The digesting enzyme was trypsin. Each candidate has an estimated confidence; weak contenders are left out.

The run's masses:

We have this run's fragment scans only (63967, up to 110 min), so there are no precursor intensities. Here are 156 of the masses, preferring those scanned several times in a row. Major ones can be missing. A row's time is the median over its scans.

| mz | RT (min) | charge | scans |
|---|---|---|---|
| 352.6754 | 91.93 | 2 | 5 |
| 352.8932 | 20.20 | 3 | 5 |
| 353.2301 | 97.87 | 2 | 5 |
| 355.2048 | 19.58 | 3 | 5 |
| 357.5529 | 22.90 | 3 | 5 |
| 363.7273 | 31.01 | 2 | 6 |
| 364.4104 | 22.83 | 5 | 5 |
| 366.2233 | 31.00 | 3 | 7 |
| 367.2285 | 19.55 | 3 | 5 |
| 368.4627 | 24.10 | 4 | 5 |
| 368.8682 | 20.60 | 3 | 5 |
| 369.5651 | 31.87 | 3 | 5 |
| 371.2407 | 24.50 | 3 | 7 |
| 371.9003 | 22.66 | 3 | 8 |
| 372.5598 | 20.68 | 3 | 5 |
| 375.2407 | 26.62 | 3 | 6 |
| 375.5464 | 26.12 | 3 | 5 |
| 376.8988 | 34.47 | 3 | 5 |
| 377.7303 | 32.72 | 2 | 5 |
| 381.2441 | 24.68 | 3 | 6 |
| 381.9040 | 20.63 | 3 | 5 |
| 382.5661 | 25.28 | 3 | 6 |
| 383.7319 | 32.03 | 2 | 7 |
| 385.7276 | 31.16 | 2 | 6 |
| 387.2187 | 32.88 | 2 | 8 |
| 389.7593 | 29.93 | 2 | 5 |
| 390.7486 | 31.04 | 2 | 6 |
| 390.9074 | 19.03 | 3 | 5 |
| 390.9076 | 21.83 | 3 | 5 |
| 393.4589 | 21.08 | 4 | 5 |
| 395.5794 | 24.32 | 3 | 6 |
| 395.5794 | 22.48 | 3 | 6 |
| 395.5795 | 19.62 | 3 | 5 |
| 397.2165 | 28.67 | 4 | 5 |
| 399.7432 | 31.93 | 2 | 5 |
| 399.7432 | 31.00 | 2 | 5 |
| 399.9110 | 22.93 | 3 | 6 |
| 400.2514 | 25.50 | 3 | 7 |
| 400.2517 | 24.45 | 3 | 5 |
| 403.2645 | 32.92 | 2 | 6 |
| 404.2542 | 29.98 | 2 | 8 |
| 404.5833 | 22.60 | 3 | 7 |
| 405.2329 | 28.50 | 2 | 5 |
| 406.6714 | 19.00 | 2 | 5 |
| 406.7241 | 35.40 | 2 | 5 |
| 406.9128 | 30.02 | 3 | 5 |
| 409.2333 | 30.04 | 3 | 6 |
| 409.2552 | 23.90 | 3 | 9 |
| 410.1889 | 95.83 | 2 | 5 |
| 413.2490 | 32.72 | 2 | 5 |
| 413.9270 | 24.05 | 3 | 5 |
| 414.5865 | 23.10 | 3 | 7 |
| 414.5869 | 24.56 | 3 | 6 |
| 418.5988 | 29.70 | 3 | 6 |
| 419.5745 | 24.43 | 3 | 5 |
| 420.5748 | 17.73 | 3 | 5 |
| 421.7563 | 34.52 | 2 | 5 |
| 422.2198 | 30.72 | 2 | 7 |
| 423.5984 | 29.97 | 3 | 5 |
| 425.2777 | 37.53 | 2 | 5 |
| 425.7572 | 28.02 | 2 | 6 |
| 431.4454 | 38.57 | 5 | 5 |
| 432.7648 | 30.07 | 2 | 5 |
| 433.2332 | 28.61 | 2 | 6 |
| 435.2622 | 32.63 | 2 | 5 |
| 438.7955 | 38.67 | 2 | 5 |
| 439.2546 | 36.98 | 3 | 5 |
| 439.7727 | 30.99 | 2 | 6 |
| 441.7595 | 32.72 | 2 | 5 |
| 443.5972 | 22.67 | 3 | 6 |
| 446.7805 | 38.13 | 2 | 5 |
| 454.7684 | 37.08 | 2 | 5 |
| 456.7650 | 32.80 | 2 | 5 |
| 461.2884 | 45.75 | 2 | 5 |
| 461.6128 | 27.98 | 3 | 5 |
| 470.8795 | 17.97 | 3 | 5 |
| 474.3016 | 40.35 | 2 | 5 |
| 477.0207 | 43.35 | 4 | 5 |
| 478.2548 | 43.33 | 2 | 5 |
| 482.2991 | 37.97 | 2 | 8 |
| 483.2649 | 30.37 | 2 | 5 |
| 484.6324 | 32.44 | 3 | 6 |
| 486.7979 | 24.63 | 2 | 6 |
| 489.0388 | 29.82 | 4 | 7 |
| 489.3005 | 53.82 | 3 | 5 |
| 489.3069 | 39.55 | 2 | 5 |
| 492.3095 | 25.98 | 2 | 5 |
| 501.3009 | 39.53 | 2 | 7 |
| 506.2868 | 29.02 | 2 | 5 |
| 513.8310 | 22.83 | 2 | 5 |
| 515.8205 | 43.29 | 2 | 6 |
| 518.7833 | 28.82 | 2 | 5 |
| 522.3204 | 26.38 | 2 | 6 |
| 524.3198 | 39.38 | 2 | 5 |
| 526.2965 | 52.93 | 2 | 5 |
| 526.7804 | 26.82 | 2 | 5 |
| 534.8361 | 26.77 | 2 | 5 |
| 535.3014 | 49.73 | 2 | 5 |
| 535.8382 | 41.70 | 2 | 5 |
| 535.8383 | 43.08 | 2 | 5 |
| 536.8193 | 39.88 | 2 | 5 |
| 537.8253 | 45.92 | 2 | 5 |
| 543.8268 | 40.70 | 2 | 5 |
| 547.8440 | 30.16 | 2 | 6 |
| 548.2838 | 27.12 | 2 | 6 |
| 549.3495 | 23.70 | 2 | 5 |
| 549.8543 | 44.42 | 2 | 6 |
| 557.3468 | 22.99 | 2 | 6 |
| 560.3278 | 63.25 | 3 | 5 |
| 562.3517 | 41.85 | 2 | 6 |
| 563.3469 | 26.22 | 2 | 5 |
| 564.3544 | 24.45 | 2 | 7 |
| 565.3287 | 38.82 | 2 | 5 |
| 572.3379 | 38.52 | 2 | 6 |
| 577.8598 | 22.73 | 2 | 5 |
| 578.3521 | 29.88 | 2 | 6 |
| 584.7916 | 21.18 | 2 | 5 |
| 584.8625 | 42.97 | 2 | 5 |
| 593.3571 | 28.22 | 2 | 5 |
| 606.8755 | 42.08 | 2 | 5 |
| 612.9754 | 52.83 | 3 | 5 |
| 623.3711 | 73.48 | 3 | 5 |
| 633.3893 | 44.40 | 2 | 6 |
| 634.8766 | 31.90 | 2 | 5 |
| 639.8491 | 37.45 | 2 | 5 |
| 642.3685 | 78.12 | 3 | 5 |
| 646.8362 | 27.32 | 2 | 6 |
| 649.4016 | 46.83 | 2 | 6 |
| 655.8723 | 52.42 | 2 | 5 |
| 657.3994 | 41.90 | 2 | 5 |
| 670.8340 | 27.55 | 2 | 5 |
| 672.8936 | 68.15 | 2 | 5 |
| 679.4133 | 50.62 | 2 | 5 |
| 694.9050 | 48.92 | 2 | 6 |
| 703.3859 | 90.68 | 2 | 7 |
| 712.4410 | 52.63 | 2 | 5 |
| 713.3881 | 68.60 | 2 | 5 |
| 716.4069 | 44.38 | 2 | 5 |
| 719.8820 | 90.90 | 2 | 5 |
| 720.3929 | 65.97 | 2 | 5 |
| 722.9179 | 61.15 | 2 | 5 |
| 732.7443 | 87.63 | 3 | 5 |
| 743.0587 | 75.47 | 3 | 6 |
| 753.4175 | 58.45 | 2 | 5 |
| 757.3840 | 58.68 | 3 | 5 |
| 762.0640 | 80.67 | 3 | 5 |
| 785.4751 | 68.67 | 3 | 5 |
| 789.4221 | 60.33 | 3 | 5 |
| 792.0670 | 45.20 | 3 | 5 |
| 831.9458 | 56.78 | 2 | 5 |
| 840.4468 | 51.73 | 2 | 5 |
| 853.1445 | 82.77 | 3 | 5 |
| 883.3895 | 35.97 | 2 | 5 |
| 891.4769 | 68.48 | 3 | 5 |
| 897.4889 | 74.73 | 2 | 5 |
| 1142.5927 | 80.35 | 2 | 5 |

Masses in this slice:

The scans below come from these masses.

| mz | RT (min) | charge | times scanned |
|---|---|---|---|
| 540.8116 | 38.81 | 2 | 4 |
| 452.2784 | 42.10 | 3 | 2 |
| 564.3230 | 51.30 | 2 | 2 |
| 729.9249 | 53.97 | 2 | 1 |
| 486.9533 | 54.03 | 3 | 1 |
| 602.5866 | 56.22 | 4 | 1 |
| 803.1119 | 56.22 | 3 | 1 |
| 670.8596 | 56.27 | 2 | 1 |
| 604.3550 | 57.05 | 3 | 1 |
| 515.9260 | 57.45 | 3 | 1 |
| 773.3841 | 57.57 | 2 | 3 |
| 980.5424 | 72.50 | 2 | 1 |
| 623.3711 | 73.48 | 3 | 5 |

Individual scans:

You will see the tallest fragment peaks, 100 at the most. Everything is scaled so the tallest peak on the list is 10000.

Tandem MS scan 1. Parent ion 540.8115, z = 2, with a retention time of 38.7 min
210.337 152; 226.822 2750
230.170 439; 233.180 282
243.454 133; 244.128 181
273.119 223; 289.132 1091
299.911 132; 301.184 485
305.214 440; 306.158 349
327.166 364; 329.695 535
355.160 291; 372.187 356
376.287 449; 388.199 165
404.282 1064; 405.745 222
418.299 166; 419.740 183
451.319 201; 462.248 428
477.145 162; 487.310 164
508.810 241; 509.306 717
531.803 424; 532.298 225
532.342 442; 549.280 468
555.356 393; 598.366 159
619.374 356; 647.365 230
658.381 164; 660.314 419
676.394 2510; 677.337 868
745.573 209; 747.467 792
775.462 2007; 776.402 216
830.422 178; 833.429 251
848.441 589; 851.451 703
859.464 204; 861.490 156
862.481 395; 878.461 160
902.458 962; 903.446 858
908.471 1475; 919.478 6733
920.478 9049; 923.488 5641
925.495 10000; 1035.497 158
Possible identities:
* (tmtpro)-VQSGVMR - 99%
Ion assignments: 306.158 y2 +MR; 462.248 y4 +GV; 549.280 y5 +S; 677.337 y6 +Q; 404.282 b1 +(tmtpro)-V; 532.342 b2 +Q; 619.374 b3 +S; 676.394 b4 +G; 775.462 b5 +V; 289.132 y2-NH3; 388.199 y3-NH3; 660.314 y6-NH3; 658.381 b4-H2O; 376.287 a1; 747.467 a5; 531.803 prec-H2O++; 532.298 prec-NH3++; 305.214 whole tag

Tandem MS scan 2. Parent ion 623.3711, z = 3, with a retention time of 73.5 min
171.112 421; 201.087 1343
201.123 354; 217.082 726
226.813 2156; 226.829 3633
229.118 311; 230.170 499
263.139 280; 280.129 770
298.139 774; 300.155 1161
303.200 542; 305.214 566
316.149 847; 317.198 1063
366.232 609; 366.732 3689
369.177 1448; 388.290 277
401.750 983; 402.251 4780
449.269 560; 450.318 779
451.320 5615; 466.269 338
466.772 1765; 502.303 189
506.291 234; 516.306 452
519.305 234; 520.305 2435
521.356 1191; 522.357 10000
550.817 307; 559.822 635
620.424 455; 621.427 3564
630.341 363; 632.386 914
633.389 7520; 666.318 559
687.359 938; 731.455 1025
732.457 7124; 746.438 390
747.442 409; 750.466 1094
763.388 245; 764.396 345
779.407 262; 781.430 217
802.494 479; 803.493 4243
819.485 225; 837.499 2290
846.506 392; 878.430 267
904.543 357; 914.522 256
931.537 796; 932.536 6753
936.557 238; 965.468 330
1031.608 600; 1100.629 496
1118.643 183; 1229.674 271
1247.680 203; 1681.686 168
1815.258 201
Possible identities: no peptide assigned

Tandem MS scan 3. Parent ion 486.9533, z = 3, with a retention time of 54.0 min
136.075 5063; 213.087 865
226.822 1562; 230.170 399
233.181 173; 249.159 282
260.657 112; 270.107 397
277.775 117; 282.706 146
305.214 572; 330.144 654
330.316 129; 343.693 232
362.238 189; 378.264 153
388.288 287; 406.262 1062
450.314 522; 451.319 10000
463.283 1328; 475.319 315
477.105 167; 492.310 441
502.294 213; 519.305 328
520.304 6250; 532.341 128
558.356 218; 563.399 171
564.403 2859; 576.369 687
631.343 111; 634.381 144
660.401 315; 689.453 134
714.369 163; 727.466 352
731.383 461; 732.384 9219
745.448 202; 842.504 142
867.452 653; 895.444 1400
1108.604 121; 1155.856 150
Possible identities:
* (tmtpro)-TGGPDYLK(tmtpro) - 99%
Ion assignments: 451.319 y1 +K(tmtpro); 564.403 y2 +L; 282.706 y2++; 727.466 y3 +Y; 406.262 b1 +(tmtpro)-T; 463.283 b2 +G; 520.304 b3 +G; 732.384 b5 +PD; 895.444 b6 +Y; 502.294 b3-H2O; 714.369 b5-H2O; 378.264 a1; 492.310 a3; 867.452 a6; 213.087 int PD; 270.107 int GPD; 136.075 imm Y; 305.214 whole tag

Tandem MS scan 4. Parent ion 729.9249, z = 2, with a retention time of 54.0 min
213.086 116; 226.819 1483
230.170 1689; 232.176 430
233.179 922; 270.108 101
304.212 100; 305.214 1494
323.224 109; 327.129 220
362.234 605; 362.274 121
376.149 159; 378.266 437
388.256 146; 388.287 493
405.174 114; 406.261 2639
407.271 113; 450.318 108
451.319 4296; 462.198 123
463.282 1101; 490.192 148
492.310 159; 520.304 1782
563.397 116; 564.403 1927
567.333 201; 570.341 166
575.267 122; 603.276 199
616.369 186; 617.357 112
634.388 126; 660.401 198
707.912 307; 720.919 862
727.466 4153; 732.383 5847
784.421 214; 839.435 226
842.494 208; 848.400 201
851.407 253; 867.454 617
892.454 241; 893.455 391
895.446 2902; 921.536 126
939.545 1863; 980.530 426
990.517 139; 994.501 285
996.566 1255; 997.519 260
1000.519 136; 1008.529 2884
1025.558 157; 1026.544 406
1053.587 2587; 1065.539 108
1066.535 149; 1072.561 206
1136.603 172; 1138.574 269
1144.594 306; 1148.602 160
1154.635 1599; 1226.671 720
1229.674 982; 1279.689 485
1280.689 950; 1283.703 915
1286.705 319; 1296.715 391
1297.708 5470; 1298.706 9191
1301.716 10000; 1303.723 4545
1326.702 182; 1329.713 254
Same neutral mass as scan 3, at another charge and at about the same time. The peaks in common include scan 3's b1, b2, b3, b5, b6, y1, y2 and y3.
Possible identities:
* (tmtpro)-TGGPDYLK(tmtpro) - 99%
Ion assignments: 451.319 y1 +K(tmtpro); 564.403 y2 +L; 727.466 y3 +Y; 842.494 y4 +D; 939.545 y5 +P; 996.566 y6 +G; 1053.587 y7 +G; 406.261 b1 +(tmtpro)-T; 463.282 b2 +G; 520.304 b3 +G; 617.357 b4 +P; 732.383 b5 +D; 895.446 b6 +Y; 1008.529 b7 +L; 921.536 y5-H2O; 990.517 b7-H2O; 378.266 a1; 492.310 a3; 867.454 a6; 980.530 a7; 720.919 prec-H2O++; 213.086 int PD; 270.108 int GPD; 327.129 int GGPD; 376.149 int PDY; 305.214 whole tag

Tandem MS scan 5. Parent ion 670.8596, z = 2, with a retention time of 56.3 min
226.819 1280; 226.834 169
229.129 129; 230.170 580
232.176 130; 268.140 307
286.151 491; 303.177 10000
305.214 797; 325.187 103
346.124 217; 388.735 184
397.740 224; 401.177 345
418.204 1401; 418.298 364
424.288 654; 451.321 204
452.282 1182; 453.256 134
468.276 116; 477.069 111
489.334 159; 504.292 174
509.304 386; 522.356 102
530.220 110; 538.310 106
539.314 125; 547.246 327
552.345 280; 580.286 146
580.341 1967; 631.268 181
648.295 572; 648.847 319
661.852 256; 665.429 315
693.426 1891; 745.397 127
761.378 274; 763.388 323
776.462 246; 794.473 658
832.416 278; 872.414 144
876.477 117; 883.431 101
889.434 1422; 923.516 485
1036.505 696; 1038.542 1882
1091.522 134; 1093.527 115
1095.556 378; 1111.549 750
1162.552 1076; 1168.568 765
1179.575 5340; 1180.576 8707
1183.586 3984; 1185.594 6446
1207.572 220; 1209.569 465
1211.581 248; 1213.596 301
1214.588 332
Possible identities:
* (tmtpro)-FGAITEDGAR - 99%
Ion assignments: 303.177 y3 +GAR; 418.204 y4 +D; 547.246 y5 +E; 648.295 y6 +T; 761.378 y7 +I; 832.416 y8 +A; 889.434 y9 +G; 452.282 b1 +(tmtpro)-F; 509.304 b2 +G; 580.341 b3 +A; 693.426 b4 +I; 794.473 b5 +T; 923.516 b6 +E; 1038.542 b7 +D; 1095.556 b8 +G; 229.129 y2-NH3; 286.151 y3-NH3; 401.177 y4-NH3; 530.220 y5-NH3; 631.268 y6-NH3; 872.414 y9-NH3; 776.462 b5-H2O; 424.288 a1; 552.345 a3; 665.429 a4; 661.852 prec-H2O++; 346.124 int TED; 305.214 whole tag

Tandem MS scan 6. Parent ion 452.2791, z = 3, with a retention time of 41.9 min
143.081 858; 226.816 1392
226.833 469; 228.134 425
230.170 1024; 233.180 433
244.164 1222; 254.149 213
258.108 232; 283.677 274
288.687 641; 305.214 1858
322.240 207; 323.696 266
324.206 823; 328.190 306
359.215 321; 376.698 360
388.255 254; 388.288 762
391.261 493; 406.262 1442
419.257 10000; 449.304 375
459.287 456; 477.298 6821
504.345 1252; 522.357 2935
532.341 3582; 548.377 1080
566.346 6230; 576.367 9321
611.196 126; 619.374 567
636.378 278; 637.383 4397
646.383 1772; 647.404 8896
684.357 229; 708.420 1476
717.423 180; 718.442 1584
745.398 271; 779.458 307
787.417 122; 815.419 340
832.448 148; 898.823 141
Possible identities:
* (tmtpro)-TAVAAADK(tmtpro) - 99%
Ion assignments: 566.346 y2 +DK(tmtpro); 283.677 y2++; 637.383 y3 +A; 708.420 y4 +A; 779.458 y5 +A; 406.262 b1 +(tmtpro)-T; 477.298 b2 +A; 576.367 b3 +V; 647.404 b4 +A; 718.442 b5 +A; 619.374 y3-H2O; 459.287 b2-H2O; 449.304 a2; 548.377 a3; 143.081 int AA; 258.108 int AAD; 305.214 whole tag

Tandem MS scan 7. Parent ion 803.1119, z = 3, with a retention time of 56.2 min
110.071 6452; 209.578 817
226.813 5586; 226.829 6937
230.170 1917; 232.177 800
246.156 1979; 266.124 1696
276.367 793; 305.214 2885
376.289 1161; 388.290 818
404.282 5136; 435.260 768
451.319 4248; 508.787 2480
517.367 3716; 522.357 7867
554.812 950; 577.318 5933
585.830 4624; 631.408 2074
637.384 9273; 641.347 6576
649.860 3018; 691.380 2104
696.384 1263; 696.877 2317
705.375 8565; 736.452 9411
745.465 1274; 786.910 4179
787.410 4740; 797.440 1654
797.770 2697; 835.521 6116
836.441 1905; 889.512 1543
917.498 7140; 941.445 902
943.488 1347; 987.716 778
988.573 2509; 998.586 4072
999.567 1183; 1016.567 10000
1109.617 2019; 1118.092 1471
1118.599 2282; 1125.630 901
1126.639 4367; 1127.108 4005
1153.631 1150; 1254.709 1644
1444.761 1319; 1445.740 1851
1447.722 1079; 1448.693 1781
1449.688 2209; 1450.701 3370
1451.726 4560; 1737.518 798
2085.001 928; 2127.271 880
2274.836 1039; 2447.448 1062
Possible identities:
* (tmtpro)-VINGDNVHQQYVVDAK(tmtpro) - 99%
Ion assignments: 451.319 y1 +K(tmtpro); 522.357 y2 +A; 637.384 y3 +D; 736.452 y4 +V; 835.521 y5 +V; 998.586 y6 +Y; 1126.639 y7 +Q; 1254.709 y8 +Q; 696.384 y9++ +H; 404.282 b1 +(tmtpro)-V; 517.367 b2 +I; 631.408 b3 +N; 917.498 b6 +GDN; 1016.567 b7 +V; 1153.631 b8 +H; 577.318 b8++; 641.347 b9++ +Q; 705.375 b10++ +Q; 786.910 b11++ +Y; 836.441 b12++ +V; 943.488 b14++ +VD; 1109.617 y7-NH3; 376.289 a1; 988.573 a7; 1125.630 a8; 797.440 prec-NH3+++; 266.124 int HQ; 110.071 imm H; 305.214 whole tag; 787.410 b11++ isotope; 797.770 prec-NH3+++ isotope

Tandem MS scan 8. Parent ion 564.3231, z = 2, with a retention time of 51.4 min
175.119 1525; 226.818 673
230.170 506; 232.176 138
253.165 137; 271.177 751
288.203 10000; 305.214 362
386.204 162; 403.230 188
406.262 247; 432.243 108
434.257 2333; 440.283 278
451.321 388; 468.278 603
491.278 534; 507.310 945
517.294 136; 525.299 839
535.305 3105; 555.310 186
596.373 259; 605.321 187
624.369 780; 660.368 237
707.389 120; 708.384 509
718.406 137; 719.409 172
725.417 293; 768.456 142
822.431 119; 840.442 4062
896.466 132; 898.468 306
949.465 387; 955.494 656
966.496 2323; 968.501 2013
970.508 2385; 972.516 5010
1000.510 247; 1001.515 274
Possible identities:
* (tmtpro)-YGVTDLR - 99%
Ion assignments: 175.119 y1 +R; 288.203 y2 +L; 403.230 y3 +D; 660.368 y6 +GVT; 468.278 b1 +(tmtpro)-Y; 525.299 b2 +G; 624.369 b3 +V; 725.417 b4 +T; 840.442 b5 +D; 271.177 y2-NH3; 386.204 y3-NH3; 822.431 b5-H2O; 440.283 a1; 596.373 a3; 305.214 whole tag

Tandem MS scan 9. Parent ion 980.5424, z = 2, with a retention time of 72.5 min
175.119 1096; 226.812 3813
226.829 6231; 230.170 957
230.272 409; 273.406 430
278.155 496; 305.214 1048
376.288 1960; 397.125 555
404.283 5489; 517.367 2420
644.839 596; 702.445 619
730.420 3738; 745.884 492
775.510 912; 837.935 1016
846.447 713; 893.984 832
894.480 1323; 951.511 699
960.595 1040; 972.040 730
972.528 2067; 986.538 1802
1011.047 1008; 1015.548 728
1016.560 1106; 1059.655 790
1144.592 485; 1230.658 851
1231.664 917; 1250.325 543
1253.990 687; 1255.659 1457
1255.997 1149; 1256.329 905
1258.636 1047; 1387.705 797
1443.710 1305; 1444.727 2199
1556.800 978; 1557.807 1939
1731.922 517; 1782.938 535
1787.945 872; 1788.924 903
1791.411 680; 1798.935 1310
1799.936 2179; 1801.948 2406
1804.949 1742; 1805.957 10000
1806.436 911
Possible identities:
* (tmtpro)-VIGQNEAVDAVSNAIR - 99%
Ion assignments: 175.119 y1 +R; 730.420 y7; 1015.548 y10 +AVD; 1144.592 y11 +E; 1258.636 y12 +N; 1443.710 y14 +GQ; 1556.800 y15 +I; 404.283 b1 +(tmtpro)-V; 517.367 b2 +I; 702.445 b4 +GQ; 1016.560 b7 +NEA; 1230.658 b9 +VD; 376.288 a1; 305.214 whole tag; 1231.664 b9 isotope

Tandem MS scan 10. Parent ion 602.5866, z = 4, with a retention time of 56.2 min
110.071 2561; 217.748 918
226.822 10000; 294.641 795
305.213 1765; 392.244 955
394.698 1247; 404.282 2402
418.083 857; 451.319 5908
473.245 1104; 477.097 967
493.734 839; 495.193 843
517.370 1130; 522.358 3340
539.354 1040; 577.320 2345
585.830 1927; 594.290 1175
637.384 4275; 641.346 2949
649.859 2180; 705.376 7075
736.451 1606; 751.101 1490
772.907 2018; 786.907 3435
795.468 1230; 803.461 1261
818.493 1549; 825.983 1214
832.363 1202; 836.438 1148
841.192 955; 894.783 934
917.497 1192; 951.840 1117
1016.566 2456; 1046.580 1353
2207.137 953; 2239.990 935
The same neutral mass as scan 7, in a different charge state and at about the same time. Shared peaks include that scan's b9++, b10++, b11++, b12++, y1, y2, y3 and y4.
Possible identities:
* (tmtpro)-VINGDNVHQQYVVDAK(tmtpro) - 99%
Ion assignments: 451.319 y1 +K(tmtpro); 522.358 y2 +A; 637.384 y3 +D; 736.451 y4 +V; 404.282 b1 +(tmtpro)-V; 517.370 b2 +I; 803.461 b5 +NGD; 917.497 b6 +N; 1016.566 b7 +V; 577.320 b8++ +H; 641.346 b9++ +Q; 705.376 b10++ +Q; 786.907 b11++ +Y; 836.438 b12++ +V; 818.493 y5-NH3; 110.071 imm H; 305.213 whole tag

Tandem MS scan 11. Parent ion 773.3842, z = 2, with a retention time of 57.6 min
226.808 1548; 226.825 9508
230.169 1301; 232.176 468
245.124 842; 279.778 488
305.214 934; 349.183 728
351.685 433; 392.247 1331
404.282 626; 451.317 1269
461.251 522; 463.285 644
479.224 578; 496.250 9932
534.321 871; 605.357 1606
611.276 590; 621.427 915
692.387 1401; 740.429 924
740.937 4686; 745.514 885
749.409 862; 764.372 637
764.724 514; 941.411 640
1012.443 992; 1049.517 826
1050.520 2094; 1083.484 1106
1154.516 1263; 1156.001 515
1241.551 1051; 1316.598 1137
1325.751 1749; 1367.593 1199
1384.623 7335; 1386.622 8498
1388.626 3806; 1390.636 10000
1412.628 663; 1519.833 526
Possible identities:
* (tmtpro)-SAAASGWDFSSR - 99%
Ion assignments: 349.183 y3 +SSR; 496.250 y4 +F; 611.276 y5 +D; 941.411 y8 +SGW; 1012.443 y9 +A; 1083.484 y10 +A; 1154.516 y11 +A; 392.247 b1 +(tmtpro)-S; 463.285 b2 +A; 534.321 b3 +A; 605.357 b4 +A; 692.387 b5 +S; 749.409 b6 +G; 1050.520 b8 +WD; 245.124 y2-NH3; 479.224 y4-NH3; 764.372 prec-H2O++; 305.214 whole tag

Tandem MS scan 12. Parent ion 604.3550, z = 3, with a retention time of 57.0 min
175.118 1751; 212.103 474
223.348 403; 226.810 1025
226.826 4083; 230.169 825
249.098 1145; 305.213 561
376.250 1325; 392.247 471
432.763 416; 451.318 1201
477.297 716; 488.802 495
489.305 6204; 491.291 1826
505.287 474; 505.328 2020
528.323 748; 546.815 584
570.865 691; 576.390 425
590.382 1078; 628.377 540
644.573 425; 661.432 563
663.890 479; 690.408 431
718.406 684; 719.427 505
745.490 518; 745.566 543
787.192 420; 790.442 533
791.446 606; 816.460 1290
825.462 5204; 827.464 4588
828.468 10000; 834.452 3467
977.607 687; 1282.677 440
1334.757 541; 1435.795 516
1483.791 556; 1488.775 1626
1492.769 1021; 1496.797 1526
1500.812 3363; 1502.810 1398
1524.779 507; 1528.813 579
Possible identities:
* (tmtpro)-ATEVEK(tmtpro)ELQR - 40%
Ion assignments: 175.118 y1 +R; 977.607 y5; 489.305 y5++; 1334.757 y8 +EVE; 1435.795 y9 +T; 718.406 y9++; 376.250 b1 +(tmtpro)-A; 477.297 b2 +T; 834.452 b5 +EVE; 305.213 whole tag

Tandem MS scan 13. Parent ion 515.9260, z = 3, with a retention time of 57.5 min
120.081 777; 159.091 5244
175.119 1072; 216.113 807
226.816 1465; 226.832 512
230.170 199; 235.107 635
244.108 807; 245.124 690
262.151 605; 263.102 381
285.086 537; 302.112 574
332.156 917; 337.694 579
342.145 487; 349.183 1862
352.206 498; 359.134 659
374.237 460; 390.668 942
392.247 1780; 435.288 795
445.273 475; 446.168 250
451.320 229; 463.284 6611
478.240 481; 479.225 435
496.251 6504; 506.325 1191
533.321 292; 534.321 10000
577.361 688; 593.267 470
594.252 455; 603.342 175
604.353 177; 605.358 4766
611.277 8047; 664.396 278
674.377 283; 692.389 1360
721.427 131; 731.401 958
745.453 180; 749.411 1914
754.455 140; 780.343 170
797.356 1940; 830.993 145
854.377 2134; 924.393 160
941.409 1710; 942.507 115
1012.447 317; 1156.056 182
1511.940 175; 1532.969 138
The same neutral mass as scan 11, at another charge and at about the same time. The peaks in common include that scan's b4, b5, b6, y3, y4, y5, y8 and y9.
Possible identities:
* (tmtpro)-SAAASGWDFSSR - 99%
Ion assignments: 175.119 y1 +R; 262.151 y2 +S; 349.183 y3 +S; 496.251 y4 +F; 611.277 y5 +D; 797.356 y6 +W; 854.377 y7 +G; 941.409 y8 +S; 1012.447 y9 +A; 392.247 b1 +(tmtpro)-S; 463.284 b2 +A; 534.321 b3 +A; 605.358 b4 +A; 692.389 b5 +S; 749.411 b6 +G; 245.124 y2-NH3; 332.156 y3-NH3; 478.240 y4-H2O; 479.225 y4-NH3; 593.267 y5-H2O; 594.252 y5-NH3; 390.668 y6-NH3++; 445.273 b2-H2O; 674.377 b5-H2O; 731.401 b6-H2O; 435.288 a2; 506.325 a3; 577.361 a4; 664.396 a5; 216.113 int GW-CO; 235.107 int FS; 244.108 int GW; 263.102 int DF; 302.112 int WD; 359.134 int GWD; 446.168 int SGWD; 120.081 imm F; 159.091 imm W

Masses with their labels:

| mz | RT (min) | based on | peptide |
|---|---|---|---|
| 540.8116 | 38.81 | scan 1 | (tmtpro)-VQSGVMR |
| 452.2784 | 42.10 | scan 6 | (tmtpro)-TAVAAADK(tmtpro) |
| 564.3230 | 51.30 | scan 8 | (tmtpro)-YGVTDLR |
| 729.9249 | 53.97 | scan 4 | (tmtpro)-TGGPDYLK(tmtpro) |
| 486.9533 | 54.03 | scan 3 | (tmtpro)-TGGPDYLK(tmtpro) |
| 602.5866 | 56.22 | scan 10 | (tmtpro)-VINGDNVHQQYVVDAK(tmtpro) |
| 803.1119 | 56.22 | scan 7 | (tmtpro)-VINGDNVHQQYVVDAK(tmtpro) |
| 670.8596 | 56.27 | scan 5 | (tmtpro)-FGAITEDGAR |
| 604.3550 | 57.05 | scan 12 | (tmtpro)-ATEVEK(tmtpro)ELQR (only a guess) |
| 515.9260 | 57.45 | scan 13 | (tmtpro)-SAAASGWDFSSR |
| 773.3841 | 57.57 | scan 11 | (tmtpro)-SAAASGWDFSSR |
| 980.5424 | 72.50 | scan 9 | (tmtpro)-VIGQNEAVDAVSNAIR |
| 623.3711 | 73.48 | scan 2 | no label |